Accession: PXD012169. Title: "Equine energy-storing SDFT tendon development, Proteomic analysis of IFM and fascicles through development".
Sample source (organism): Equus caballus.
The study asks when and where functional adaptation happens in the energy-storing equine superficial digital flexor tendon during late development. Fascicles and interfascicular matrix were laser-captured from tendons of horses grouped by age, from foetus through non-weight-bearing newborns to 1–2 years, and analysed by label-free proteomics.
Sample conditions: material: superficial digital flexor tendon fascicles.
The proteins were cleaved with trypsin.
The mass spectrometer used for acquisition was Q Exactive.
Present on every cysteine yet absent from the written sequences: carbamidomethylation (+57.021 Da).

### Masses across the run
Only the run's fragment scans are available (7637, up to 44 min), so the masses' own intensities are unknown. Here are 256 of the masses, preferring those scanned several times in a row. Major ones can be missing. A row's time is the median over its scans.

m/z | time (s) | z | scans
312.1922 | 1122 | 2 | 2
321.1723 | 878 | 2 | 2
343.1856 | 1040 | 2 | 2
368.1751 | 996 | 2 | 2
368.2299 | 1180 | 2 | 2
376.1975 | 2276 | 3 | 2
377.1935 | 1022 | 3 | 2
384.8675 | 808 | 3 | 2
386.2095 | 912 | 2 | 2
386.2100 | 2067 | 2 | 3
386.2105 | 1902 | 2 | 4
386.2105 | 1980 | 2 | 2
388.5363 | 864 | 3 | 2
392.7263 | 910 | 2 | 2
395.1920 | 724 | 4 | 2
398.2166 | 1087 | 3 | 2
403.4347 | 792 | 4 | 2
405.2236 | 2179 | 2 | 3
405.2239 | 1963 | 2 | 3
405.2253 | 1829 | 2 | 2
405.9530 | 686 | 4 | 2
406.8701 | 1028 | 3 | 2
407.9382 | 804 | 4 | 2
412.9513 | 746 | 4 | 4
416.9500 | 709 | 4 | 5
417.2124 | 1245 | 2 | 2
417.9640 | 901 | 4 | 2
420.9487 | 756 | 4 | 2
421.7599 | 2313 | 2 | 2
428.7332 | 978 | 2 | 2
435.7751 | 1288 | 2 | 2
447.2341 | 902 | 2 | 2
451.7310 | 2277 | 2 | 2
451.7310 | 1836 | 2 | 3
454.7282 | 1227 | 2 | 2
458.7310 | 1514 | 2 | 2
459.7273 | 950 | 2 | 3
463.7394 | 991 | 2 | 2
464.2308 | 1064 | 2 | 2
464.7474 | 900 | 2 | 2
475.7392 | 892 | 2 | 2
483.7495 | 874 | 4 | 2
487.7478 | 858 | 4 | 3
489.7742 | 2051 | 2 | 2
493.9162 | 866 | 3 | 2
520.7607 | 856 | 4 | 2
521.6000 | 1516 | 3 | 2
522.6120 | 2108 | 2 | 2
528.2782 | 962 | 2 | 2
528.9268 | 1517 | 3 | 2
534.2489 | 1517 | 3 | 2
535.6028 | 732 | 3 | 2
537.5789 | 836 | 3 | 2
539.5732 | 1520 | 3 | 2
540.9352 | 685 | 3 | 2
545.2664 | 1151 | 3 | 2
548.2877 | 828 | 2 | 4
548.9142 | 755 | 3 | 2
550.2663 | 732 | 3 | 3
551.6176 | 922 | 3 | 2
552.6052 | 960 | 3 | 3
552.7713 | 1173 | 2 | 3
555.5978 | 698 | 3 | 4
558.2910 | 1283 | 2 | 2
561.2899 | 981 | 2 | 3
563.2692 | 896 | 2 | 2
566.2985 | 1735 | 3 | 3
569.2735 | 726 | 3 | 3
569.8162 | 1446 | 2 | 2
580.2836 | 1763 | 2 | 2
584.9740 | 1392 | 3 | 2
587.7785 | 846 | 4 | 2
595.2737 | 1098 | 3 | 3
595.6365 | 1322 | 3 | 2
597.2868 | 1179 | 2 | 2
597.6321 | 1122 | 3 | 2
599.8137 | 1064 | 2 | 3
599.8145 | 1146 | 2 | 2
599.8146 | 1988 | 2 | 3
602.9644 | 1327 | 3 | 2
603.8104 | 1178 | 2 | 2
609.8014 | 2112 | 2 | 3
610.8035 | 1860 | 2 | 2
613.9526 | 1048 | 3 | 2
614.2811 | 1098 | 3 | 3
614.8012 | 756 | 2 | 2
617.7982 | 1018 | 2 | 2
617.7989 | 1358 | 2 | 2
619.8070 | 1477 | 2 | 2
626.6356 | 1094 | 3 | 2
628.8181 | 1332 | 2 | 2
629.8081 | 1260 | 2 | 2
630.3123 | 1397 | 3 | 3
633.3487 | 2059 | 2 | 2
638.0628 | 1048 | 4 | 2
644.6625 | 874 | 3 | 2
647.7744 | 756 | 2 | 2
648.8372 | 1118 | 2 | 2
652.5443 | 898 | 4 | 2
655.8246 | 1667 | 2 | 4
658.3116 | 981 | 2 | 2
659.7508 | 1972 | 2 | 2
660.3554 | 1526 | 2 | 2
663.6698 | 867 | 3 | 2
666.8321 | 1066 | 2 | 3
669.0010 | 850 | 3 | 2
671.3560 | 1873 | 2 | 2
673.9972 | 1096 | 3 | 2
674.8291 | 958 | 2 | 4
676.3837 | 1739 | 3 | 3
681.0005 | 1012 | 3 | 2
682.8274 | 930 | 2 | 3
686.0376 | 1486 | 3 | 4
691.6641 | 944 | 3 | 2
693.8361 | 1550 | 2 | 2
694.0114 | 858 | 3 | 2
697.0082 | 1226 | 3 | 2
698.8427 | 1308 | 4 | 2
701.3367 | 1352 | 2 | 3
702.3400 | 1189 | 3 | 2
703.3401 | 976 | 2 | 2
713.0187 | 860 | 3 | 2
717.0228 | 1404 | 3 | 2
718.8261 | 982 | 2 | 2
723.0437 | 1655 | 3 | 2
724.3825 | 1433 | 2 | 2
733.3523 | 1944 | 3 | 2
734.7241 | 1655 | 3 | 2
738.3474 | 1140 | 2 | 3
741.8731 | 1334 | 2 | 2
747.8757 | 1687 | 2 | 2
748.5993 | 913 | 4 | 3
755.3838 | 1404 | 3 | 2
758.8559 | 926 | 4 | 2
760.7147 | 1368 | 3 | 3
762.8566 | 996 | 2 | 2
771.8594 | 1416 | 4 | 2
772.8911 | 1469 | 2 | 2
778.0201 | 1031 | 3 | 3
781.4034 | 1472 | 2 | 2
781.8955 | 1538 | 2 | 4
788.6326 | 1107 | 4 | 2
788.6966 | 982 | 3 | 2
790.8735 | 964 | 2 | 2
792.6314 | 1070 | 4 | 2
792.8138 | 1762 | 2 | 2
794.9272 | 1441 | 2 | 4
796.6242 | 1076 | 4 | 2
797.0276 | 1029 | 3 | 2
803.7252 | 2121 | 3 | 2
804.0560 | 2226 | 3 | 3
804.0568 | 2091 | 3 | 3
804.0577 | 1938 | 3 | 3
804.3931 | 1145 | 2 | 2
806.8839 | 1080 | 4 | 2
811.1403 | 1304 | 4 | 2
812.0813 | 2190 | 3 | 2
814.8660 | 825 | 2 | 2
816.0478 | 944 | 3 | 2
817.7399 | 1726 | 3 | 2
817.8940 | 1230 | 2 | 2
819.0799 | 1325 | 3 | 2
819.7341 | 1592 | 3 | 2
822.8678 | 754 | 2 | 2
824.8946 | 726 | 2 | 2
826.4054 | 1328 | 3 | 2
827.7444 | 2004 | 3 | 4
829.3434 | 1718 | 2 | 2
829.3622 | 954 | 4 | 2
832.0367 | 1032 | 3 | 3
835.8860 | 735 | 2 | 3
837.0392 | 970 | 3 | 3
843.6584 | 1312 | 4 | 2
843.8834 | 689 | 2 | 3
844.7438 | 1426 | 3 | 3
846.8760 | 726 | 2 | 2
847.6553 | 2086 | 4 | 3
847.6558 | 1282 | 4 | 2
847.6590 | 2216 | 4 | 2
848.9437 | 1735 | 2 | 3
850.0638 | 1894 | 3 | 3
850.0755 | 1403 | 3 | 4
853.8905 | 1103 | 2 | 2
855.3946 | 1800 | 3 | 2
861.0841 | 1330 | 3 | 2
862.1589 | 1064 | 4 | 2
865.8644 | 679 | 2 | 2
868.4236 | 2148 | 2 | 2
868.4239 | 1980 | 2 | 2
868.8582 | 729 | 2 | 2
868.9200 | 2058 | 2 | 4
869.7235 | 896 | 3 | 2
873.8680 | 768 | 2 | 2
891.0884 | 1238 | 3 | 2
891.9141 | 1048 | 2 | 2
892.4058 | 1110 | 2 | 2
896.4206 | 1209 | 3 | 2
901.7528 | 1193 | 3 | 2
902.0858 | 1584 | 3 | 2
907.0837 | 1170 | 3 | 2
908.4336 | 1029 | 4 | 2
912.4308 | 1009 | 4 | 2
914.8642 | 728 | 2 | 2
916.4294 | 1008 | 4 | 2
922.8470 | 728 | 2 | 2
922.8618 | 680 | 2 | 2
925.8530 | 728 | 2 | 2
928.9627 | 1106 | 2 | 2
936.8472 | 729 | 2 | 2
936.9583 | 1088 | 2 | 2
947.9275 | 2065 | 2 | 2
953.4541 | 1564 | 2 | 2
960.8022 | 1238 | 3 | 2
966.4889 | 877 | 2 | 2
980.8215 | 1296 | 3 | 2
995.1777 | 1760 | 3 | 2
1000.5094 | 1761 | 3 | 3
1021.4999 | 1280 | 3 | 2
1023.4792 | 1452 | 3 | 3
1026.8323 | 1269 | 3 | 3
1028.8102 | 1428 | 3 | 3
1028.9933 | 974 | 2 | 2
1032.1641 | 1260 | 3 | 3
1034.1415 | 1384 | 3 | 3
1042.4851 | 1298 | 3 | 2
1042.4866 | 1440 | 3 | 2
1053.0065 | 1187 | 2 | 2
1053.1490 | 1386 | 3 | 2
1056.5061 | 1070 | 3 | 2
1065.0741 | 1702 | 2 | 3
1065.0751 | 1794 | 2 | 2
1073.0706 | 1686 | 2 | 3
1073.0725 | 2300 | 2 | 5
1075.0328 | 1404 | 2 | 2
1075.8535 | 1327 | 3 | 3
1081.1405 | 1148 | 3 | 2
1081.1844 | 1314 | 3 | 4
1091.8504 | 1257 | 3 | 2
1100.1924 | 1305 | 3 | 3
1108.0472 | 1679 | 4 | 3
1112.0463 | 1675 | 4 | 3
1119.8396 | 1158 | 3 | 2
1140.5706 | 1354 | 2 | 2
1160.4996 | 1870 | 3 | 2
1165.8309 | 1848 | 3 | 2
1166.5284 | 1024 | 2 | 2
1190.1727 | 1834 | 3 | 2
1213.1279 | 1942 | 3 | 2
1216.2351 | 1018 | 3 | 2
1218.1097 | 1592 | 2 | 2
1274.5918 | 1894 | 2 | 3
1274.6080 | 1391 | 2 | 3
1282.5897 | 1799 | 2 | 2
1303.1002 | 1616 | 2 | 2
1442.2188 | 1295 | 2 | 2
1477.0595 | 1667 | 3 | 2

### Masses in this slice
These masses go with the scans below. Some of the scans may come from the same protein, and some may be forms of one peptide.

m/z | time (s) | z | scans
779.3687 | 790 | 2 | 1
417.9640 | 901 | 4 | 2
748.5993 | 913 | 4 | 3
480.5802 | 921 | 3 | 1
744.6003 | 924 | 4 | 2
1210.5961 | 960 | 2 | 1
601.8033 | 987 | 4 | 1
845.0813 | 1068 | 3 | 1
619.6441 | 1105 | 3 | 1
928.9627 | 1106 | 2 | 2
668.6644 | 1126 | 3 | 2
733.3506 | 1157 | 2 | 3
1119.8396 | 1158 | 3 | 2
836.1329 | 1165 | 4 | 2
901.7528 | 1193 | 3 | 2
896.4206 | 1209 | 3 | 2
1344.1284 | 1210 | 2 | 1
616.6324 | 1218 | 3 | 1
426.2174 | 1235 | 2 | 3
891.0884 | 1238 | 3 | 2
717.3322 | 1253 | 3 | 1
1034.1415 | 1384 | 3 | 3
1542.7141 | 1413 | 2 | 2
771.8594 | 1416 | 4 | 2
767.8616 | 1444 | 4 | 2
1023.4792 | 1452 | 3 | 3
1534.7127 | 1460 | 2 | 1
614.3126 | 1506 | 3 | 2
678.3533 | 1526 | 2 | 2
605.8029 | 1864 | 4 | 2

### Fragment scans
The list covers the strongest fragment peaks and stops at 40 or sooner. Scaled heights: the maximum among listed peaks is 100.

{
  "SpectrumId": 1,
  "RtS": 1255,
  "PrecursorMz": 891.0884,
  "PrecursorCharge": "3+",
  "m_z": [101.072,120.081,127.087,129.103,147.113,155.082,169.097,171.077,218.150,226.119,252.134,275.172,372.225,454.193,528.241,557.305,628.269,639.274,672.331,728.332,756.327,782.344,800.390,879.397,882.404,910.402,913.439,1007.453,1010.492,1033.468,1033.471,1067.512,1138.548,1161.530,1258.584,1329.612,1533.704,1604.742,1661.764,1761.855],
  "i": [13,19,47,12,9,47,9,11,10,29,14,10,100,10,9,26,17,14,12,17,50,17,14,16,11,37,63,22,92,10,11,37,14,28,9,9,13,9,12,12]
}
Putative peptide: GAP(ox)GDRGEPGPPGPAGFAGPP(ox)GADGQPGAK
Certainty: 55%
Source protein: Collagen type I alpha 1 chain (COL1A1, A0A9L0RB71), if the peptide is right
Explained peaks:
ion	m/z
a2	101.072
imm F	120.081
int PG-CO	127.087
y1-H2O	129.103
y1	147.113
int PG	155.082
int PA	169.097
int P(ox)G	171.077
y2	218.150
int QP	226.119
int PGP	252.134
y3	275.172
y4	372.225
int PP(ox)GAD	454.193
y6	557.305
int P(ox)GDRGE	628.269
y7	672.331
a8	728.332
b8	756.327
y9	800.390
a10	882.404
b10	910.402
y10	913.439
b11	1007.453
y11	1010.492
y12	1067.512
y13	1138.548
b13	1161.530
b14	1258.584
b15	1329.612
b17	1533.704
b18	1604.742
b19	1661.764
y20	1761.855

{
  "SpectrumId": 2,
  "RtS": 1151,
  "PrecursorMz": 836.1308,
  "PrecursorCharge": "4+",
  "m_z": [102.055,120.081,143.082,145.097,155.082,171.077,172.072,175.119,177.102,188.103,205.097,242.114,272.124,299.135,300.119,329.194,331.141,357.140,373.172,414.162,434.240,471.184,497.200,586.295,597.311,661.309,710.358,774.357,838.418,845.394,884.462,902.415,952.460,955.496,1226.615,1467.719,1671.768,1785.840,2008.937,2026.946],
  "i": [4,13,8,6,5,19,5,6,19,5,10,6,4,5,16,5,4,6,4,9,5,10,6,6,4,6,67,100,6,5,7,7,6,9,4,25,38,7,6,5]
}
Putative peptide: GFSGLDGAKGDAGPAGPKGEP(ox)GSP(ox)GENGAP(ox)GQM(ox)GPR
Certainty: 15%
Competing matches: GFSGLDGAKGDAGPAGP(ox)KGEPGSP(ox)GENGAP(ox)GQM(ox)GPR (prob. 10%); GFSGLDGAKGDAGP(ox)AGPKGEPGSP(ox)GENGAP(ox)GQM(ox)GPR (prob. 10%)
Source protein: Collagen type I alpha 1 chain (COL1A1, A0A9L0RB71), if the peptide is right
Explained peaks (best match):
ion	m/z
imm E	102.055
imm F	120.081
y1	175.119
a2	177.102
b2	205.097
int GAP(ox)	242.114
int P(ox)GQ	299.135
int GEP(ox)	300.119
y3	329.194
b4-H2O	331.141
int GEP(ox)G	357.140
int SGLD	373.172
int P(ox)GEN	414.162
int P(ox)GENG	471.184
y6-CH4SO	597.311
y6	661.309
y7-CH4SO	710.358
y7	774.357
y9-CH4SO	838.418
y8	845.394
y9	902.415
y10-CH4SO	952.460
b23-H2O	2008.937
b23	2026.946

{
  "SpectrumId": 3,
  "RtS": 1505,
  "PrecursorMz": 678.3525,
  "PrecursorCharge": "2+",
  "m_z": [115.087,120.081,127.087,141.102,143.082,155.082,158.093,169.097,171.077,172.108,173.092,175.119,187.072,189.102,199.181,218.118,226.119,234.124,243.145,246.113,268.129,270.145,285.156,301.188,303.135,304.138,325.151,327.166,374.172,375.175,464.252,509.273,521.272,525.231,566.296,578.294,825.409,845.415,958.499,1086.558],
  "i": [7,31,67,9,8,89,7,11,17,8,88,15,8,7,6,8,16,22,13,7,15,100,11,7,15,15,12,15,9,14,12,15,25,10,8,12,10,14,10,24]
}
Putative peptide: DGIPGQPGLPGPPGP
Certainty: 55%
Source protein: Collagen type I alpha 1 chain (COL1A1, A0A9L0RB71), if the peptide is right
Explained peaks:
ion	m/z
y2-H2O	155.082
y2	173.092
b3-H2O	268.129
y3	270.145
y6	521.272
b12	1086.558

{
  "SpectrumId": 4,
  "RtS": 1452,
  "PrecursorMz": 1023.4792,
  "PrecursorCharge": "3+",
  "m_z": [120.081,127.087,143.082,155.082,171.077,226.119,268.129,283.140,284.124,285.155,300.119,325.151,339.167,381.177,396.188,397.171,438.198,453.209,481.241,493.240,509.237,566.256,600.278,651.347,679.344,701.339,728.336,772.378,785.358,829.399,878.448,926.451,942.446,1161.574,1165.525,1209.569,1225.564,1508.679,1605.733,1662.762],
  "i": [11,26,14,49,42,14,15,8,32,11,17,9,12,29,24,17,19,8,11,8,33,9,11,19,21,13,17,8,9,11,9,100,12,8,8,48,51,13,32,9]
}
Putative peptide: GLP(ox)GPP(ox)GAP(ox)GPQGFQGPP(ox)GEPGEPGASGPMGPR
Certainty: 20%
Competing matches: GLP(ox)GPP(ox)GAP(ox)GPQGFQGPPGEP(ox)GEPGASGPMGPR (prob. 15%)
Source protein: Collagen type I alpha 1 chain (COL1A1, A0A9L0RB71), if the peptide is right
Explained peaks (best match):
ion	m/z
imm F	120.081
int PGA	226.119
int P(ox)GP	268.129
int GPQ	283.140
int GEP	284.124
int P(ox)GE	300.119
int GPP(ox)G	325.151
int PP(ox)GA	339.167
int P(ox)GPP(ox)	381.177
int P(ox)GPQ	396.188
int PP(ox)GE	397.171
int P(ox)GPP(ox)G	438.198
int P(ox)GPQG	453.209
int P(ox)GPP(ox)GA	509.237
int P(ox)GPQGF	600.278
a8	651.347
b8	679.344
y7	701.339
y8	772.378
y9	829.399
y10	926.451
y13	1209.569
y16	1508.679
y17	1605.733
y18	1662.762

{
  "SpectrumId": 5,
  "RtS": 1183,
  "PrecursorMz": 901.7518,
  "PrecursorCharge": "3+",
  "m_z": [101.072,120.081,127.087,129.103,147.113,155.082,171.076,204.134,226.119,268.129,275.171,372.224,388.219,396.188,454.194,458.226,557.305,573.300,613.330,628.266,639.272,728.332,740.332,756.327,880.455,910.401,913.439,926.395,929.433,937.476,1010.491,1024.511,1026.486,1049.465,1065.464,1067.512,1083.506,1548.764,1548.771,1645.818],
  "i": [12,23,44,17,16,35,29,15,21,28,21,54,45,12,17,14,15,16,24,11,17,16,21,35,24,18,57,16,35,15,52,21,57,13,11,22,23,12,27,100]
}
Putative peptide: unknown

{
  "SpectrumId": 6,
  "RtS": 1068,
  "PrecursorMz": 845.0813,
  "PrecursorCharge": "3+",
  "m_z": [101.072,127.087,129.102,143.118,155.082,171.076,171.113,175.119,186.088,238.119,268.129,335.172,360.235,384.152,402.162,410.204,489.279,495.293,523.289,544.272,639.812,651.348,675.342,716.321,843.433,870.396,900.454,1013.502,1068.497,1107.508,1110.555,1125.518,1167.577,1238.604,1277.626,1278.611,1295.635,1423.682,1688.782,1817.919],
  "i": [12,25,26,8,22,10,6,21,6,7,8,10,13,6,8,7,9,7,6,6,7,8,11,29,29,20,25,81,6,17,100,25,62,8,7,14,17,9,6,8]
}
Putative peptide: GDTGAKGEPGPTGIQGPP(ox)GPAGEEGKR
Certainty: 75%
Source protein: Collagen type I alpha 1 chain (COL1A1, A0A9L0RB71), if the peptide is right
Explained peaks:
ion	m/z
imm Q	101.072
int PG-CO	127.087
int GI-CO	143.118
int PG	155.082
int P(ox)G	171.076
int GI	171.113
y1	175.119
int QG	186.088
int GPP(ox)	268.129
y3	360.235
b5-H2O	384.152
b5	402.162
int PGPTG	410.204
y4	489.279
int PGPTGI	523.289
y13-NH3²⁺	639.812
y6	675.342
b8	716.321
y8	843.433
b10	870.396
y9	900.454
y10	1013.502
b12	1068.497
b13-H2O	1107.508
y11	1110.555
b13	1125.518
y12	1167.577
b14	1238.604
y13-H2O	1277.626
y13-NH3	1278.611
y13	1295.635
b16	1423.682
y19	1817.919

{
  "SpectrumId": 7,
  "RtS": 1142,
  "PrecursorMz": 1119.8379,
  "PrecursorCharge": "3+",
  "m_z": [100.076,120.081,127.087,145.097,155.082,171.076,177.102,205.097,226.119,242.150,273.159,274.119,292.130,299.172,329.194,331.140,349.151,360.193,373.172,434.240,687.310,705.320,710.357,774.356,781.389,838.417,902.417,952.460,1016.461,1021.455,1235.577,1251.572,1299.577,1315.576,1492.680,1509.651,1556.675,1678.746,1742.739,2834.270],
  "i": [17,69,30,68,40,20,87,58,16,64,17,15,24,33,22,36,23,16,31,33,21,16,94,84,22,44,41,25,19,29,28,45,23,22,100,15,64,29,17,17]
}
Putative peptide: no peptide assigned

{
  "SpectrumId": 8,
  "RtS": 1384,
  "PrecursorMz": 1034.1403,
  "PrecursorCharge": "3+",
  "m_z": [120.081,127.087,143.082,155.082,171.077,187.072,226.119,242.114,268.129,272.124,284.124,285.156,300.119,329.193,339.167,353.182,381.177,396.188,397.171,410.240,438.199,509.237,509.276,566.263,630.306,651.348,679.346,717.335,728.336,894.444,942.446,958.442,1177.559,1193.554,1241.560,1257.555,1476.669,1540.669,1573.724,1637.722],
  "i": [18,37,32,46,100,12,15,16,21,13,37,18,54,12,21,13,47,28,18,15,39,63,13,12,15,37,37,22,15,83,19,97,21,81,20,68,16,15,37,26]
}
Putative peptide: GLP(ox)GPP(ox)GAP(ox)GPQGFQGPPGEP(ox)GEP(ox)GASGP(ox)MGPR
Certainty: 25%
Source protein: Collagen type I alpha 1 chain (COL1A1, A0A9L0RB71), if the peptide is right
Explained peaks:
ion	m/z
imm F	120.081
int P(ox)GA	242.114
int P(ox)GP	268.129
int PGE	284.124
int GEP(ox)	300.119
y3	329.193
int PP(ox)GA	339.167
int P(ox)GPP(ox)	381.177
int P(ox)GPQ	396.188
int PGEP(ox)	397.171
int P(ox)GPP(ox)G	438.199
int P(ox)GPP(ox)GA	509.237
y6	630.306
a8	651.348
b8	679.346
y7	717.335
y10	958.442
y13	1257.555
y16	1540.669
y17	1637.722

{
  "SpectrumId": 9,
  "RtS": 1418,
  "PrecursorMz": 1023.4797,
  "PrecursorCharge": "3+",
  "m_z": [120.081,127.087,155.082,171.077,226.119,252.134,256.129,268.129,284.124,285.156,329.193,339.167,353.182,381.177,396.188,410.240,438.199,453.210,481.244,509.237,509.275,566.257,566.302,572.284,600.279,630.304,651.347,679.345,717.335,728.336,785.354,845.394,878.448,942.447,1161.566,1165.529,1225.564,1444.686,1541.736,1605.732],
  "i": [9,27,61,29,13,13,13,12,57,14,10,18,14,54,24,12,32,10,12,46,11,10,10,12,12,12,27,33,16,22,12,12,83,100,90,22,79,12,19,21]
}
Putative peptide: GLP(ox)GPP(ox)GAP(ox)GPQGFQGPPGEPGEPGASGPM(ox)GPR
Certainty: 15%
Competing matches: GLP(ox)GPP(ox)GAP(ox)GPQGFQGPPGEPGEPGASGP(ox)MGPR (prob. 15%)
Source protein: Collagen type I alpha 1 chain (COL1A1, A0A9L0RB71), if the peptide is right
Explained peaks (best match):
ion	m/z
imm F	120.081
int PGA	226.119
int GPP	252.134
int P(ox)GP	268.129
int PGE	284.124
y3	329.193
int PP(ox)GA	339.167
int P(ox)GPP(ox)	381.177
int P(ox)GPQ	396.188
int P(ox)GPP(ox)G	438.199
int P(ox)GPQG	453.210
int P(ox)GPP(ox)GA	509.237
y6-CH4SO	566.302
int P(ox)GPQGF	600.279
y6	630.304
a8	651.347
b8	679.345
y7	717.335
y9	845.394
y10-CH4SO	878.448
y10	942.447
y13-CH4SO	1161.566
y13	1225.564
y16-CH4SO	1444.686
y17-CH4SO	1541.736
y17	1605.732

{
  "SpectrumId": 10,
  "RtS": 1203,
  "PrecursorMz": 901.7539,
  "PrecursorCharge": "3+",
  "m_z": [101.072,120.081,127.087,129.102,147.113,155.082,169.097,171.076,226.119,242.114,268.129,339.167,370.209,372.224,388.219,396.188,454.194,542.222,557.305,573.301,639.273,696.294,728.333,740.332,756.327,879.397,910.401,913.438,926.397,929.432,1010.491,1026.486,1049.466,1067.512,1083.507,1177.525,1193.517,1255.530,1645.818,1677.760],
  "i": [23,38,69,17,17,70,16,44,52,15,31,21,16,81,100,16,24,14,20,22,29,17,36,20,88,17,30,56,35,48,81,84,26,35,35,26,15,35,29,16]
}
Putative peptide: GAP(ox)GDRGEP(ox)GPPGPAGFAGPP(ox)GADGQP(ox)GAK
Certainty: 15%
Competing matches: GAP(ox)GDRGEPGPP(ox)GPAGFAGPP(ox)GADGQP(ox)GAK (prob. 10%)
Source protein: Collagen type I alpha 1 chain (COL1A1, A0A9L0RB71), if the peptide is right
Explained peaks (best match):
ion	m/z
a2	101.072
imm F	120.081
int GP-CO	127.087
y1-H2O	129.102
y1	147.113
int GP	155.082
int PA	169.097
int P(ox)G	171.076
int GPA	226.119
b3	242.114
int P(ox)GP	268.129
int AGPP(ox)	339.167
y4-H2O	370.209
y4	388.219
int PP(ox)GAD	454.194
int P(ox)GADGQ	542.222
y6	573.301
a8	728.333
b8	756.327
b20-NH3²⁺	879.397
b10	926.397
y10	929.432
y11	1026.486
y12	1083.507
b13	1177.525
b19	1677.760

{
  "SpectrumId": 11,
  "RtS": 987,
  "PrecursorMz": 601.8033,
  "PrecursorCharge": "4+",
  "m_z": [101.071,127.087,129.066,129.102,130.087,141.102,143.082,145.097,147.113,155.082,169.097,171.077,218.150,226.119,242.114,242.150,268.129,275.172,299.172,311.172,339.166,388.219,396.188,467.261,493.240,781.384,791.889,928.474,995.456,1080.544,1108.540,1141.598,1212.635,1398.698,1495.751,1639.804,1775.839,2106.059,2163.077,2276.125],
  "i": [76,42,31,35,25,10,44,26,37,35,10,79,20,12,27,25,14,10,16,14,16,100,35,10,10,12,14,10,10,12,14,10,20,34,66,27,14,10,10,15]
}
Putative peptide: GAP(ox)GPAGP(ox)KGSPGEAGRP(ox)GEAGLP(ox)GAK
Certainty: 30%
Competing matches: GAP(ox)GP(ox)AGPKGSPGEAGRP(ox)GEAGLP(ox)GAK (prob. 30%); GAP(ox)GPAGPKGSP(ox)GEAGRP(ox)GEAGLP(ox)GAK (prob. 10%)
Source protein: Collagen type I alpha 1 chain (COL1A1, A0A9L0RB71), if the peptide is right
Explained peaks (best match):
ion	m/z
a2	101.071
int GP-CO	127.087
b2	129.066
y1-H2O	129.102
y1-NH3	130.087
int PA-CO	141.102
int P(ox)G-CO	143.082
y1	147.113
int GP	155.082
int PA	169.097
int P(ox)G	171.077
y2	218.150
int GPA	226.119
b3	242.114
int P(ox)K	242.150
int P(ox)GP	268.129
y3	275.172
int GP(ox)K	299.172
int AP(ox)GP	339.166
y4	388.219
b5	396.188
int PAGP(ox)K	467.261
y17²⁺	791.889
y10	928.474
y12	1141.598
y13	1212.635
y15	1398.698
y16	1495.751
y18	1639.804
b20	1775.839
y23	2106.059
y24	2163.077
y25	2276.125

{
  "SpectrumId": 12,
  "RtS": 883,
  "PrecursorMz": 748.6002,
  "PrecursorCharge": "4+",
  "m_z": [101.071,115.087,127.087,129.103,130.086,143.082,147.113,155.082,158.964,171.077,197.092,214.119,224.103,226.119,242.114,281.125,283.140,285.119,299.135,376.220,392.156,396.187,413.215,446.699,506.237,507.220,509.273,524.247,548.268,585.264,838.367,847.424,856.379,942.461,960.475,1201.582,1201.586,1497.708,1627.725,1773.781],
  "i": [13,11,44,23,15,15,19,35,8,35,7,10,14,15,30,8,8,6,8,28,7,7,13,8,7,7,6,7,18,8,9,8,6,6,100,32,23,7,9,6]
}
Putative peptide: GPSGPQGP(ox)SGPP(ox)GP(ox)KGNSGEP(ox)GAP(ox)GNKGDTGAK
Certainty: 15%
Competing matches: GPSGPQGP(ox)SGP(ox)P(ox)GPKGNSGEP(ox)GAP(ox)GNKGDTGAK (prob. 15%)
Source protein: Collagen type I alpha 1 chain (COL1A1, A0A9L0RB71), if the peptide is right
Explained peaks (best match):
ion	m/z
imm Q	101.071
a2	127.087
y1-H2O	129.103
y1-NH3	130.086
int GP(ox)-CO	143.082
y1	147.113
b2	155.082
int GP(ox)	171.077
a3	214.119
b3-H2O	224.103
int PQ	226.119
b3	242.114
b4-H2O	281.125
int GPQ	283.140
int P(ox)GN	285.119
b4	299.135
y4	376.220
b5	396.187
int P(ox)KGN	413.215
b6-H2O	506.237
b6-NH3	507.220
int PP(ox)GP(ox)K	509.273
b6	524.247
y6	548.268
int P(ox)GNKGD	585.264
b10	838.367
y9	847.424
y10-H2O	942.461
y10	960.475
y13	1201.582
y18-H2O	1627.725
b20-NH3	1773.781

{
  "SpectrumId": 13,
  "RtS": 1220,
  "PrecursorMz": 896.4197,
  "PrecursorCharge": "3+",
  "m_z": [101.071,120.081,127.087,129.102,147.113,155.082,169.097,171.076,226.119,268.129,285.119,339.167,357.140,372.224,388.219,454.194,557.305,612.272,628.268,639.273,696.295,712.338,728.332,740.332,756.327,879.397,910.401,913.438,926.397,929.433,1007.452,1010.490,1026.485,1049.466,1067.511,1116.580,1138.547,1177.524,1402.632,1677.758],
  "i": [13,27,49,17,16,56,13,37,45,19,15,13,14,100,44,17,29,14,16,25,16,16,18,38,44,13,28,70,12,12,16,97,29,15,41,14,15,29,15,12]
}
Putative peptide: GAPGDRGEP(ox)GPP(ox)GPAGFAGPP(ox)GADGQPGAK
Certainty: 20%
Competing matches: GAP(ox)GDRGEPGPP(ox)GPAGFAGPP(ox)GADGQPGAK (prob. 15%)
Source protein: Collagen type I alpha 1 chain (COL1A1, A0A9L0RB71), if the peptide is right
Explained peaks (best match):
ion	m/z
a2	101.071
imm F	120.081
int PG-CO	127.087
y1-H2O	129.102
y1	147.113
int PG	155.082
int AP	169.097
int P(ox)G	171.076
b3	226.119
int P(ox)GP	268.129
int P(ox)GPA	339.167
int GEP(ox)G	357.140
y4	372.224
int PP(ox)GAD	454.194
y6	557.305
int PGDRGE	612.272
a8	712.338
b8	740.332
b20-NH3²⁺	879.397
b10	910.401
y10	913.438
b11	1007.452
y11	1010.490
y12	1067.511
y13	1138.547
b13	1177.524
b16	1402.632
b19	1677.758

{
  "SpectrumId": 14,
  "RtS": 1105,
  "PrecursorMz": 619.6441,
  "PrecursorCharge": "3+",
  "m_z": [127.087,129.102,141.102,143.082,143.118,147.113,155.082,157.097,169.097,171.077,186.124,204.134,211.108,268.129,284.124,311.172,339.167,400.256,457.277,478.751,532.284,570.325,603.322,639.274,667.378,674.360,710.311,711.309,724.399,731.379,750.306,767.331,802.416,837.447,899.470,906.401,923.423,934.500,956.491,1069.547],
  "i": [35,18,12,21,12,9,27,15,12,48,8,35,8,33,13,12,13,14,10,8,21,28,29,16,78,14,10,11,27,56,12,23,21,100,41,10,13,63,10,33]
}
Putative peptide: VGP(ox)P(ox)GPSGNAGPP(ox)GPP(ox)GPVGK
Certainty: 35%
Competing matches: VGPP(ox)GP(ox)SGNAGPP(ox)GPP(ox)GPVGK (prob. 35%)
Source protein: Collagen type I alpha 1 chain (COL1A1, A0A9L0RB71), if the peptide is right
Explained peaks (best match):
ion	m/z
int GP-CO	127.087
a2	129.102
int GP(ox)-CO	143.082
y1	147.113
int GP	155.082
b2	157.097
int GP(ox)	171.077
y2-H2O	186.124
y2	204.134
int PP(ox)	211.108
int P(ox)GP	268.129
int GP(ox)P(ox)	284.124
int GPVG	311.172
int AGPP(ox)	339.167
y4	400.256
y5	457.277
y6	570.325
y7	667.378
y8	724.399
y9	837.447
b11-NH3	906.401
b11	923.423
y10	934.500

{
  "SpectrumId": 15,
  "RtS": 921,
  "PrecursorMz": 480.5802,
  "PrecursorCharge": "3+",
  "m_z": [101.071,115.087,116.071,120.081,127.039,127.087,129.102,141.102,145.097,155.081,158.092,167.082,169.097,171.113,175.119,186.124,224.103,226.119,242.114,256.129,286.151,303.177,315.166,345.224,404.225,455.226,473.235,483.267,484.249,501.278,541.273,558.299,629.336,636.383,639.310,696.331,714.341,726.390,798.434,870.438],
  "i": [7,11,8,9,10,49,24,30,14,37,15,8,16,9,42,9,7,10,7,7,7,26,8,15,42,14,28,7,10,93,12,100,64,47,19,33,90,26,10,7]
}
Putative peptide: KGETGPSGPAGPTGAR
Certainty: 99%
Source protein: Collagen type I alpha 1 chain (COL1A1, A0A9L0RB71)
Explained peaks:
ion	m/z
int GP-CO	127.087
int GP	155.081
y1-NH3	158.092
b2-NH3	169.097
y1	175.119
b2	186.124
int GPS-H2O	224.103
int GPA	226.119
int GPS	242.114
int TGP	256.129
y3-NH3	286.151
y3	303.177
b3	315.166
y4	404.225
b5-H2O	455.226
b5	473.235
y5-H2O	483.267
y11²⁺	484.249
y5	501.278
y6-NH3	541.273
y6	558.299
y7	629.336
b7-H2O	639.310
b8-H2O	696.331
b8	714.341
y8	726.390
y10	870.438

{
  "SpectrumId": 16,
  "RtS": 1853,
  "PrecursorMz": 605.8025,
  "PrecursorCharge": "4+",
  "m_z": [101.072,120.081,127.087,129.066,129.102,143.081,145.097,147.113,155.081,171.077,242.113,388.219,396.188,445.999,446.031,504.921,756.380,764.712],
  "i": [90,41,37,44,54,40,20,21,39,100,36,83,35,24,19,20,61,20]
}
Putative peptide: GAP(ox)GPAGP(ox)KGSP(ox)GEAGRP(ox)GEAGLP(ox)GAK
Certainty: 20%
Competing matches: GAP(ox)GP(ox)AGPKGSP(ox)GEAGRP(ox)GEAGLP(ox)GAK (prob. 15%)
Source protein: Collagen type I alpha 1 chain (COL1A1, A0A9L0RB71), if the peptide is right
Explained peaks (best match):
ion	m/z
a2	101.072
int GP-CO	127.087
b2	129.066
y1-H2O	129.102
int P(ox)G-CO	143.081
y1	147.113
int GP	155.081
int P(ox)G	171.077
b3	242.113
y4	388.219
b5	396.188
y16²⁺	756.380
y25³⁺	764.712

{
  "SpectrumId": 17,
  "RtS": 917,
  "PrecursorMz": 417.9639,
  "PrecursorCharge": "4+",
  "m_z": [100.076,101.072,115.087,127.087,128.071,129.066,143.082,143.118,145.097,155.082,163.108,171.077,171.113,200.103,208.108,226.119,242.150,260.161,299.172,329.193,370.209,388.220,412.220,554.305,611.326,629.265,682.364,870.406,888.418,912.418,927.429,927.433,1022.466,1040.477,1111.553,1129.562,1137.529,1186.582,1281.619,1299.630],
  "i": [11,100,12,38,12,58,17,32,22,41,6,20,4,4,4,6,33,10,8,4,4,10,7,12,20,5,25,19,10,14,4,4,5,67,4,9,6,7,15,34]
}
Putative peptide: GAAGLP(ox)GP(ox)KGDRGDAGP(ox)K
Certainty: 40%
Source protein: Collagen type I alpha 1 chain (COL1A1, A0A9L0RB71), if the peptide is right
Explained peaks:
ion	m/z
a2	101.072
b2	129.066
b3	200.103
y2-H2O	242.150
y2	260.161
y3-H2O	299.172
b5	370.209
y4	388.220
int P(ox)GP(ox)K	412.220
y9-H2O	870.406
y9	888.418
y11-H2O	1111.553
y11	1129.562
y12	1186.582
b14	1281.619
y13	1299.630

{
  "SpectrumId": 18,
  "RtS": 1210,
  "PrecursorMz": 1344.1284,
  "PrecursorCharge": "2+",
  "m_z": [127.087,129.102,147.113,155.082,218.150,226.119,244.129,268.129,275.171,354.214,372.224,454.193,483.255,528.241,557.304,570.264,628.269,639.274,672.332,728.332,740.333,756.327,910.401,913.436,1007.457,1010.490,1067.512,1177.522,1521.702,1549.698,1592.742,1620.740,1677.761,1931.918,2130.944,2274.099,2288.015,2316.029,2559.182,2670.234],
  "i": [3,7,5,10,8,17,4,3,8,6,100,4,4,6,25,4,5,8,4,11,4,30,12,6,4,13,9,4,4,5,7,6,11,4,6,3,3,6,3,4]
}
Putative peptide: GAP(ox)GDRGEPGPP(ox)GPAGFAGPP(ox)GADGQPGAK
Certainty: 65%
Source protein: Collagen type I alpha 1 chain (COL1A1, A0A9L0RB71), if the peptide is right
Explained peaks:
ion	m/z
int PG-CO	127.087
y1-H2O	129.102
y1	147.113
int PG	155.082
y2	218.150
int QP	226.119
int GPP(ox)	268.129
y3	275.171
y4-H2O	354.214
y4	372.224
int PP(ox)GAD	454.193
y5-NH3	483.255
y6	557.304
b6	570.264
int P(ox)GDRGE	628.269
y7	672.332
a8	728.332
b8	756.327
b10	910.401
y10	913.436
b11	1007.457
y11	1010.490
y12	1067.512
b13	1177.522
a17	1521.702
b17	1549.698
a18	1592.742
b18	1620.740
b19	1677.761
y22	1931.918
b24	2130.944
y25	2274.099
b26	2316.029
y28	2559.182

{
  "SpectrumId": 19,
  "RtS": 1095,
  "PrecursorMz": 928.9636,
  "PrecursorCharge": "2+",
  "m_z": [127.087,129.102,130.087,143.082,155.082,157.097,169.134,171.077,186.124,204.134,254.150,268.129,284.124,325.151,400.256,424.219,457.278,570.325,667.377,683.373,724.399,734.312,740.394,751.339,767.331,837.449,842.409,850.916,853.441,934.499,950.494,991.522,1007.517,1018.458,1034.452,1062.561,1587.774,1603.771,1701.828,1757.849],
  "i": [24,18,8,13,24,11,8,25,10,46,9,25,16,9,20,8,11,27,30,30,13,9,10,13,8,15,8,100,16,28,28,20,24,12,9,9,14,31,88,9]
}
Putative peptide: VGPP(ox)GP(ox)SGNAGPP(ox)GPP(ox)GPVGK
Certainty: 60%
Competing matches: VGPP(ox)GP(ox)SGNAGPPGP(ox)P(ox)GPVGK (prob. 5%)
Source protein: Collagen type I alpha 1 chain (COL1A1, A0A9L0RB71), if the peptide is right
Explained peaks (best match):
ion	m/z
int GP-CO	127.087
a2	129.102
y1-NH3	130.087
int P(ox)G-CO	143.082
int GP	155.082
b2	157.097
int P(ox)G	171.077
y2-H2O	186.124
y2	204.134
b3	254.150
int GPP(ox)	268.129
int P(ox)GP(ox)	284.124
int GPP(ox)G	325.151
y4	400.256
b5	424.219
y5	457.278
y6	570.325
y7	667.377
y8	724.399
y9	837.449
y19-NH3²⁺	842.409
y19²⁺	850.916
y10	934.499
y11	991.522
y12	1062.561
y18	1603.771
y20	1757.849

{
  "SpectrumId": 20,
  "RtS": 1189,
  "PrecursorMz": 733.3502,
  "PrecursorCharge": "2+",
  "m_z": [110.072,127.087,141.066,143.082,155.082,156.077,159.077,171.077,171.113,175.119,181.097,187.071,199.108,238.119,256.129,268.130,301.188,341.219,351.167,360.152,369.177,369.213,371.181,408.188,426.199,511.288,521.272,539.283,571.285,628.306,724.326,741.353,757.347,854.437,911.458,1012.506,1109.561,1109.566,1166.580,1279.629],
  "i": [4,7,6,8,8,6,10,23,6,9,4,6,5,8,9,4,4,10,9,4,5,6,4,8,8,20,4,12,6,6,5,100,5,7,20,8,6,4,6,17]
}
Putative peptide: GEP(ox)GPTGLP(ox)GPP(ox)GER
Certainty: 70%
Source protein: Collagen type I alpha 1 chain (COL1A1, A0A9L0RB71), if the peptide is right
Explained peaks:
ion	m/z
int GP-CO	127.087
int P(ox)G-CO	143.082
int GP	155.082
a2	159.077
int P(ox)G	171.077
int GL	171.113
y1	175.119
int PT-H2O	181.097
b2	187.071
int PT	199.108
int GPT-H2O	238.119
int GPT	256.129
int P(ox)GP	268.130
int P(ox)GPT	369.177
int PTGL	369.213
y7²⁺	371.181
int P(ox)GPTG	426.199
int P(ox)GPTGL	539.283
y5	571.285
y6	628.306
y7-NH3	724.326
y7	741.353
y8	854.437
y9	911.458
y10	1012.506
y11	1109.561
y12	1166.580
y13	1279.629

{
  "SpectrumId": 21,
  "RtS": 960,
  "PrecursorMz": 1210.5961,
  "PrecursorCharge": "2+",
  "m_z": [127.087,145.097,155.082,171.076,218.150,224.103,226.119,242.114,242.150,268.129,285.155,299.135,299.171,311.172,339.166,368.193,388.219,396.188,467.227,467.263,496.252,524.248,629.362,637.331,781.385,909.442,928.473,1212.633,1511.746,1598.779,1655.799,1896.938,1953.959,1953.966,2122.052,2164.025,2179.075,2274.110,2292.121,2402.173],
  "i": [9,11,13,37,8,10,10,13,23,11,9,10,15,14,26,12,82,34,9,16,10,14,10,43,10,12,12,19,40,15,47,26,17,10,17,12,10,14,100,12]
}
Putative peptide: GAP(ox)GPAGP(ox)KGSP(ox)GEAGRP(ox)GEAGLP(ox)GAK
Certainty: 75%
Source protein: Collagen type I alpha 1 chain (COL1A1, A0A9L0RB71), if the peptide is right
Explained peaks:
ion	m/z
int GP-CO	127.087
int GP	155.082
int P(ox)G	171.076
y2	218.150
b3-H2O	224.103
int GPA	226.119
b3	242.114
int P(ox)K	242.150
int P(ox)GP	268.129
b4	299.135
int GP(ox)K	299.171
int AP(ox)GP	339.166
a5	368.193
y4	388.219
b5	396.188
b6	467.227
int PAGP(ox)K	467.263
a7	496.252
b7	524.248
y7	629.362
b11	909.442
y10	928.473
y13	1212.633
y16	1511.746
y17	1598.779
y18	1655.799
y20	1896.938
y21	1953.959
y23	2122.052
y24	2179.075
y25	2292.121

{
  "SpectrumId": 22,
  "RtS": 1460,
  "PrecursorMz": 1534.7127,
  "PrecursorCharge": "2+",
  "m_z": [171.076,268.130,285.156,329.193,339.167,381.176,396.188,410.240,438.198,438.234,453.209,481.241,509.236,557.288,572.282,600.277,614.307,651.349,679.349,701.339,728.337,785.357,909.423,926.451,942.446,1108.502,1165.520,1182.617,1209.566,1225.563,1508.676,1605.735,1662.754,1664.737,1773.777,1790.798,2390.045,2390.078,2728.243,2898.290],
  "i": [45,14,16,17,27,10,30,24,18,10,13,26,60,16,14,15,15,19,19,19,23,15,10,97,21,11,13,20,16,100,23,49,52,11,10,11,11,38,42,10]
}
Putative peptide: GLP(ox)GPP(ox)GAP(ox)GPQGFQGPPGEP(ox)GEPGASGPMGPR
Certainty: 35%
Source protein: Collagen type I alpha 1 chain (COL1A1, A0A9L0RB71), if the peptide is right
Explained peaks:
ion	m/z
int P(ox)G	171.076
int P(ox)GP	268.130
y3	329.193
int PP(ox)GA	339.167
int P(ox)GPP(ox)	381.176
int P(ox)GPQ	396.188
a5	410.240
int P(ox)GPP(ox)G	438.198
b5	438.234
int P(ox)GPQG	453.209
int P(ox)GPP(ox)GA	509.236
y5	557.288
int P(ox)GPQGF	600.277
y6	614.307
y7	701.339
y10-NH3	909.423
y10	926.451
y13	1225.563
y16	1508.676
y17	1605.735
y18	1662.754
y19-NH3	1773.777
y19	1790.798
y25	2390.078
y29	2728.243
y31	2898.290

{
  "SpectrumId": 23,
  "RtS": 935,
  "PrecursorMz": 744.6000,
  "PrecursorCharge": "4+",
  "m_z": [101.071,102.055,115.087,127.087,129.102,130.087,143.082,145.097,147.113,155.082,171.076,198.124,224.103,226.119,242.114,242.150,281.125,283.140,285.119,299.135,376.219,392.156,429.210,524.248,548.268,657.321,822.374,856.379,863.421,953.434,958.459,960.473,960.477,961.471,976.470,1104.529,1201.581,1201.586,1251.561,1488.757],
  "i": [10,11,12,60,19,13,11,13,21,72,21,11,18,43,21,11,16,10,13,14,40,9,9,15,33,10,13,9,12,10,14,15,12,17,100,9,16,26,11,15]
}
Putative peptide: no confident match

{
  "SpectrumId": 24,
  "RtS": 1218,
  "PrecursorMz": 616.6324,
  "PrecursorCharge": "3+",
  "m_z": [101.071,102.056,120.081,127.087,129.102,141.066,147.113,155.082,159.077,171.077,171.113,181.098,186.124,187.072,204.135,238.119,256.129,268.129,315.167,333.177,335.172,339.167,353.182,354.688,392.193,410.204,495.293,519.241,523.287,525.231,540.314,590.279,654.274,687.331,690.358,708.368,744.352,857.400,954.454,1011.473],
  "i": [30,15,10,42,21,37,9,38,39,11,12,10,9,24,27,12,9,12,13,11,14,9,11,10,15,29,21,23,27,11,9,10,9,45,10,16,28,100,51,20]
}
Putative peptide: GEPGPTGIQGPP(ox)GPAGEEGK
Certainty: 90%
Source protein: Collagen type I alpha 1 chain (COL1A1, A0A9L0RB71)
Explained peaks:
ion	m/z
imm Q	101.071
imm E	102.056
int PG-CO	127.087
y1-H2O	129.102
y1	147.113
int PG	155.082
a2	159.077
int P(ox)G	171.077
int GI	171.113
y2-H2O	186.124
b2	187.072
y2	204.135
a3	256.129
int GPP(ox)	268.129
y3-H2O	315.167
y3	333.177
int P(ox)GPA	339.167
int PGPT	353.182
int PGPTG	410.204
y5	519.241
int PGPTGI	523.287
int P(ox)GPAGE	525.231
y6	590.279
y7	687.331
y8	744.352
y9	857.400
y10	954.454
y11	1011.473

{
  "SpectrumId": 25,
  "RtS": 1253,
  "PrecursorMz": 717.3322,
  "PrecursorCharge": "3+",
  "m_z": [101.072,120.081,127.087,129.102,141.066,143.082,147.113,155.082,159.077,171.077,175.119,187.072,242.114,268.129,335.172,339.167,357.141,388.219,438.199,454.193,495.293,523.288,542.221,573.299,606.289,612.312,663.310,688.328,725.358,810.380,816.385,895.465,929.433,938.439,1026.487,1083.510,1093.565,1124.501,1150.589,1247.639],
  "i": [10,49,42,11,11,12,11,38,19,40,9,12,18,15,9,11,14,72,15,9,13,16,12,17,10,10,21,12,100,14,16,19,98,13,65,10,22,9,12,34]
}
Putative peptide: GEP(ox)GPP(ox)GPAGFAGPP(ox)GADGQP(ox)GAK
Certainty: 35%
Source protein: Collagen type I alpha 1 chain (COL1A1, A0A9L0RB71), if the peptide is right
Explained peaks:
ion	m/z
imm Q	101.072
imm F	120.081
int GP-CO	127.087
y1-H2O	129.102
int P(ox)G-CO	143.082
y1	147.113
int GP	155.082
a2	159.077
int P(ox)G	171.077
b2	187.072
int QP(ox)	242.114
int P(ox)GP	268.129
int P(ox)GPA	339.167
b4	357.141
y4	388.219
int P(ox)GPP(ox)G	438.199
b5	454.193
int P(ox)GADGQ	542.221
y6	573.299
y7	688.328
y9	816.385
y10	929.433
y11	1026.487
y12	1083.510
b13	1124.501

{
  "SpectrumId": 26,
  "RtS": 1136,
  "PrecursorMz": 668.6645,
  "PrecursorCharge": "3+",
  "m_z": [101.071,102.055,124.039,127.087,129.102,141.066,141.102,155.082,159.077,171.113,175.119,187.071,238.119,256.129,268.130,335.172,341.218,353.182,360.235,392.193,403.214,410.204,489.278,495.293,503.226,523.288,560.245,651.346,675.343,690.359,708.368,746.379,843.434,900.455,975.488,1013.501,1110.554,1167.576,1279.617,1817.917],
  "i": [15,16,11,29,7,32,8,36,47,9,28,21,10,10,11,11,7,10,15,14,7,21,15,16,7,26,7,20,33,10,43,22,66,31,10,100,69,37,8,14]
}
Against scan 24, this peptide measures about 156.10 Da heavier. Recurring here: scan 24's b2. Shifted by that mass: scan 24's y2 to 360.235 (y3 here), y3 to 489.278 (y4 here), y5 to 675.343 (y6 here), y6 to 746.379 (y7 here), y7 to 843.434 (y8 here).
Putative peptide: GEPGPTGIQGPP(ox)GPAGEEGKR
Certainty: 75%
Source protein: Collagen type I alpha 1 chain (COL1A1, A0A9L0RB71), if the peptide is right
Explained peaks:
ion	m/z
imm Q	101.071
imm E	102.055
int PG-CO	127.087
int PG	155.082
a2	159.077
int GI	171.113
y1	175.119
b2	187.071
a3	256.129
int GPP(ox)	268.130
int PGPT	353.182
y3	360.235
int PGPTG	410.204
y4	489.278
int PGPTGI	523.288
y6	675.343
y7	746.379
y8	843.434
y9	900.455
y10	1013.501
y11	1110.554
y12	1167.576
y19	1817.917

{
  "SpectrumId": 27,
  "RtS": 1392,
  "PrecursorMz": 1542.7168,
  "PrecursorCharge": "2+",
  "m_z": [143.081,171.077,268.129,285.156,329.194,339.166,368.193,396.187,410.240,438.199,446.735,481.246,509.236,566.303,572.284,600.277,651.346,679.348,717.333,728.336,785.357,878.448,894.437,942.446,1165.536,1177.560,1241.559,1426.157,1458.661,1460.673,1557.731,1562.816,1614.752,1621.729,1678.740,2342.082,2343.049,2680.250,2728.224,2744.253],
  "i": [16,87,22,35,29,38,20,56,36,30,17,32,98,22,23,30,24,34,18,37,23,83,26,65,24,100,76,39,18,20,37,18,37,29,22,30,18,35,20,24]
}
Putative peptide: GLP(ox)GPP(ox)GAP(ox)GPQGFQGPPGEP(ox)GEPGASGPM(ox)GPR
Certainty: 35%
Source protein: Collagen type I alpha 1 chain (COL1A1, A0A9L0RB71), if the peptide is right
Explained peaks:
ion	m/z
int P(ox)GP	268.129
y3	329.194
int PP(ox)GA	339.166
int P(ox)GPQ	396.187
int P(ox)GPP(ox)G	438.199
int P(ox)GPP(ox)GA	509.236
y6-CH4SO	566.303
int P(ox)GPQGF	600.277
a8	651.346
b8	679.348
y7	717.333
y10-CH4SO	878.448
y10	942.446
y13-CH4SO	1177.560
y13	1241.559
y16-CH4SO	1460.673
y17-CH4SO	1557.731
y18-CH4SO	1614.752
y17	1621.729
y18	1678.740
y25-CH4SO	2342.082
y29-CH4SO	2680.250
y29	2744.253

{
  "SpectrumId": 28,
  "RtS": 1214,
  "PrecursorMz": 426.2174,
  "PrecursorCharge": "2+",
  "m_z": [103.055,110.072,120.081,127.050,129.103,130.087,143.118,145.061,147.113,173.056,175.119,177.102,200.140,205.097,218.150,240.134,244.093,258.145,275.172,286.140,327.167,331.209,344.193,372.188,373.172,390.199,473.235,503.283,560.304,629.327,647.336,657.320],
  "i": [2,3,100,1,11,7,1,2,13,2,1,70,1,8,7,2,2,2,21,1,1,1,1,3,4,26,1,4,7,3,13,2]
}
Putative peptide: GFSGLDGAK
Certainty: 99%
Source protein: Collagen type I alpha 1 chain (COL1A1, A0A9L0RB71)
Explained peaks:
ion	m/z
imm F	120.081
int SG-H2O	127.050
y1-H2O	129.103
y1-NH3	130.087
int SG	145.061
y1	147.113
int DG	173.056
a2	177.102
y2-H2O	200.140
b2	205.097
y2	218.150
int DGA	244.093
y3-NH3	258.145
y3	275.172
int GLD	286.140
y4-H2O	372.188
y4-NH3	373.172
y4	390.199
y5	503.283
y6	560.304
y7-H2O	629.327
y7	647.336

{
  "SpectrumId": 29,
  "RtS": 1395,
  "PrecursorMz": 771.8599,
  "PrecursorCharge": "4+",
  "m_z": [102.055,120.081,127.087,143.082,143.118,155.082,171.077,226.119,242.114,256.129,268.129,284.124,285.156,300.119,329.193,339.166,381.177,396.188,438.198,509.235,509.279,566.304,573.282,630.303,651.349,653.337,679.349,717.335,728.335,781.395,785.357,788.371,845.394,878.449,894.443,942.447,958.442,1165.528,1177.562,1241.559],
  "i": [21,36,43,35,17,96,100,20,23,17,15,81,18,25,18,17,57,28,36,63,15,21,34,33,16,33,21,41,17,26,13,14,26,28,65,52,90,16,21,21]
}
Putative peptide: GLP(ox)GPP(ox)GAPGPQGFQGPP(ox)GEPGEP(ox)GASGPM(ox)GPR
Certainty: 10%
Competing matches: GLP(ox)GPP(ox)GAP(ox)GPQGFQGPPGEPGEP(ox)GASGPM(ox)GPR (prob. 10%); GLP(ox)GPP(ox)GAP(ox)GPQGFQGPPGEP(ox)GEPGASGPM(ox)GPR (prob. 10%); GLP(ox)GPP(ox)GAP(ox)GPQGFQGPPGEPGEP(ox)GASGP(ox)MGPR (prob. 5%)
Source protein: Collagen type I alpha 1 chain (COL1A1, A0A9L0RB71), if the peptide is right
Explained peaks (best match):
ion	m/z
imm E	102.055
imm F	120.081
a2	143.118
int GAP	226.119
int P(ox)GA	242.114
int P(ox)GP	268.129
int GEP	284.124
int P(ox)GE	300.119
y3	329.193
int PP(ox)GA	339.166
int P(ox)GPP(ox)	381.177
int QGPP(ox)	396.188
int P(ox)GPP(ox)G	438.198
int P(ox)GPP(ox)GA	509.235
y5-CH4SO	509.279
y6-CH4SO	566.304
y5	573.282
y6	630.303
y7-CH4SO	653.337
y7	717.335
y9-CH4SO	781.395
y8	788.371
y9	845.394
y10-CH4SO	894.443
y10	958.442
y13-CH4SO	1177.562
y13	1241.559

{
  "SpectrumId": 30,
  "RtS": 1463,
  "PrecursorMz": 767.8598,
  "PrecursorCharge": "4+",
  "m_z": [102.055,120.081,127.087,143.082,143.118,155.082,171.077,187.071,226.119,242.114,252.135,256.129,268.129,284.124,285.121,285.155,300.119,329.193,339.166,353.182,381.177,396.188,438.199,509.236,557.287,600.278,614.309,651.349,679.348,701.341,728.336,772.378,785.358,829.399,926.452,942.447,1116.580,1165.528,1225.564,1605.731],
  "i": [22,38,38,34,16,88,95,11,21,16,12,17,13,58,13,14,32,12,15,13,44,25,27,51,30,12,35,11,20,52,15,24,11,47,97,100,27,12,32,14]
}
Putative peptide: GLP(ox)GPP(ox)GAP(ox)GPQGFQGPPGEPGEP(ox)GASGPMGPR
Certainty: 30%
Source protein: Collagen type I alpha 1 chain (COL1A1, A0A9L0RB71), if the peptide is right
Explained peaks:
ion	m/z
imm E	102.055
imm F	120.081
a2	143.118
int P(ox)GA	242.114
int GPP	252.135
int P(ox)GP	268.129
int PGE	284.124
int GEP(ox)	300.119
y3	329.193
int PP(ox)GA	339.166
int P(ox)GPP(ox)	381.177
int P(ox)GPQ	396.188
int P(ox)GPP(ox)G	438.199
int P(ox)GPP(ox)GA	509.236
y5	557.287
int P(ox)GPQGF	600.278
y6	614.309
a8	651.349
b8	679.348
y7	701.341
y8	772.378
y9	829.399
y10	942.447
y13	1225.564
y17	1605.731

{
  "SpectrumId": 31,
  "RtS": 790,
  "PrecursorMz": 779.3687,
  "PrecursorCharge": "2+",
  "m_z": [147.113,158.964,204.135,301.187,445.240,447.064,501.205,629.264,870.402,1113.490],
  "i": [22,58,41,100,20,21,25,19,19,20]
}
Putative peptide: GDRGDAGP(ox)KGADGSPGK
Certainty: 35%
Source protein: Collagen type I alpha 1 chain (COL1A1, A0A9L0RB71), if the peptide is right
Explained peaks:
ion	m/z
y1	147.113
y2	204.135
y3	301.187
y5	445.240
b5	501.205
b7	629.264
b9	870.402
b12	1113.490

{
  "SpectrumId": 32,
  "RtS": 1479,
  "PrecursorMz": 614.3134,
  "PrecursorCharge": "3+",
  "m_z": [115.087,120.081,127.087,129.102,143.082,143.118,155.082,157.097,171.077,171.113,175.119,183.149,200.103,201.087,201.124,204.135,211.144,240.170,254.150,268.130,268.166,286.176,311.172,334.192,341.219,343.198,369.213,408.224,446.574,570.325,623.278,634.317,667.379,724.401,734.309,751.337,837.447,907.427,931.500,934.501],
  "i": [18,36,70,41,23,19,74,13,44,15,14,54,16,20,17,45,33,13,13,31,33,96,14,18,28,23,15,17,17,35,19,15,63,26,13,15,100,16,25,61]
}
Putative peptide: VGPP(ox)GPSGNAGPP(ox)GPP(ox)GPVGK
Certainty: 25%
Competing matches: VGPPGP(ox)SGNAGPP(ox)GPP(ox)GPVGK (prob. 10%)
Source protein: Collagen type I alpha 1 chain (COL1A1, A0A9L0RB71), if the peptide is right
Explained peaks (best match):
ion	m/z
int GP-CO	127.087
a2	129.102
int P(ox)G-CO	143.082
int GP	155.082
b2	157.097
int P(ox)G	171.077
y2	204.135
b3	254.150
int GPP(ox)	268.130
y3-NH3	286.176
int GPVG	311.172
y7²⁺	334.192
y6	570.325
y7	667.379
y8	724.401
y9	837.447
b11	907.427
y10	934.501

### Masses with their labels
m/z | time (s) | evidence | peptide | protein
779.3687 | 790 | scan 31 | GDRGDAGP(ox)KGADGSPGK (only a guess) | COL1A1, if the peptide is right
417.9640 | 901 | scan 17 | GAAGLP(ox)GP(ox)KGDRGDAGP(ox)K (only a guess) | COL1A1, if the peptide is right
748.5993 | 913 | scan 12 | GPSGPQGP(ox)SGPP(ox)GP(ox)KGNSGEP(ox)GAP(ox)GNKGDTGAK (only a guess) | COL1A1, if the peptide is right
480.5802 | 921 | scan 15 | KGETGPSGPAGPTGAR | COL1A1
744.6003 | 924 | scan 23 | unknown | -
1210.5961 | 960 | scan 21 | GAP(ox)GPAGP(ox)KGSP(ox)GEAGRP(ox)GEAGLP(ox)GAK (uncertain) | COL1A1, if the peptide is right
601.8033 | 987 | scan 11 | GAP(ox)GPAGP(ox)KGSPGEAGRP(ox)GEAGLP(ox)GAK (only a guess) | COL1A1, if the peptide is right
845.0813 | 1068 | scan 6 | GDTGAKGEPGPTGIQGPP(ox)GPAGEEGKR (uncertain) | COL1A1, if the peptide is right
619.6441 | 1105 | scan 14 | VGP(ox)P(ox)GPSGNAGPP(ox)GPP(ox)GPVGK (only a guess) | COL1A1, if the peptide is right
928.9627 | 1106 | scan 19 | VGPP(ox)GP(ox)SGNAGPP(ox)GPP(ox)GPVGK (uncertain) | COL1A1, if the peptide is right
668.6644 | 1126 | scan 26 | GEPGPTGIQGPP(ox)GPAGEEGKR (uncertain) | COL1A1, if the peptide is right
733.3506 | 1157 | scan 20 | GEP(ox)GPTGLP(ox)GPP(ox)GER (uncertain) | COL1A1, if the peptide is right
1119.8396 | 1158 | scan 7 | unknown | -
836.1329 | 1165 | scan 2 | GFSGLDGAKGDAGPAGPKGEP(ox)GSP(ox)GENGAP(ox)GQM(ox)GPR (only a guess) | COL1A1, if the peptide is right
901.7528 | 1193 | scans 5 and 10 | GAP(ox)GDRGEP(ox)GPPGPAGFAGPP(ox)GADGQP(ox)GAK (only a guess) | COL1A1, if the peptide is right
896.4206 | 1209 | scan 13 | GAPGDRGEP(ox)GPP(ox)GPAGFAGPP(ox)GADGQPGAK (only a guess) | COL1A1, if the peptide is right
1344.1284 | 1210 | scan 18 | GAP(ox)GDRGEPGPP(ox)GPAGFAGPP(ox)GADGQPGAK (uncertain) | COL1A1, if the peptide is right
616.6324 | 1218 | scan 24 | GEPGPTGIQGPP(ox)GPAGEEGK | COL1A1
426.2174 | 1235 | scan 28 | GFSGLDGAK | COL1A1
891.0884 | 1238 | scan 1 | GAP(ox)GDRGEPGPPGPAGFAGPP(ox)GADGQPGAK (uncertain) | COL1A1, if the peptide is right
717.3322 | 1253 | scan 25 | GEP(ox)GPP(ox)GPAGFAGPP(ox)GADGQP(ox)GAK (only a guess) | COL1A1, if the peptide is right
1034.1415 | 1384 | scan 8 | GLP(ox)GPP(ox)GAP(ox)GPQGFQGPPGEP(ox)GEP(ox)GASGP(ox)MGPR (only a guess) | COL1A1, if the peptide is right
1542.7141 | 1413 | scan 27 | GLP(ox)GPP(ox)GAP(ox)GPQGFQGPPGEP(ox)GEPGASGPM(ox)GPR (only a guess) | COL1A1, if the peptide is right
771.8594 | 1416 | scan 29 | GLP(ox)GPP(ox)GAPGPQGFQGPP(ox)GEPGEP(ox)GASGPM(ox)GPR (only a guess) | COL1A1, if the peptide is right
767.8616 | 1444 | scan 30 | GLP(ox)GPP(ox)GAP(ox)GPQGFQGPPGEPGEP(ox)GASGPMGPR (only a guess) | COL1A1, if the peptide is right
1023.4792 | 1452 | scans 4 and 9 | GLP(ox)GPP(ox)GAP(ox)GPQGFQGPP(ox)GEPGEPGASGPMGPR (only a guess) | COL1A1, if the peptide is right
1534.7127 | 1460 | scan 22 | GLP(ox)GPP(ox)GAP(ox)GPQGFQGPPGEP(ox)GEPGASGPMGPR (only a guess) | COL1A1, if the peptide is right
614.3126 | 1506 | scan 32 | VGPP(ox)GPSGNAGPP(ox)GPP(ox)GPVGK (only a guess) | COL1A1, if the peptide is right
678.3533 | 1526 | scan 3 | DGIPGQPGLPGPPGP (uncertain) | COL1A1, if the peptide is right
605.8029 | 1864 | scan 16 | GAP(ox)GPAGP(ox)KGSP(ox)GEAGRP(ox)GEAGLP(ox)GAK (only a guess) | COL1A1, if the peptide is right

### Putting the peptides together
- Scans 15, 24 and 28: 3 peptides of Collagen type I alpha 1 chain (COL1A1, A0A9L0RB71). These scans cover residues 260-268, 440-459 and 772-787 of its 1455 residues. Scans 1, 2, 3, 4, 6, 8, 9, 10, 11, 12, 13, 14, 16, 17, 18, 19, 20, 21, 22, 25, 26, 27, 29, 30, 31 and 32 may belong here too.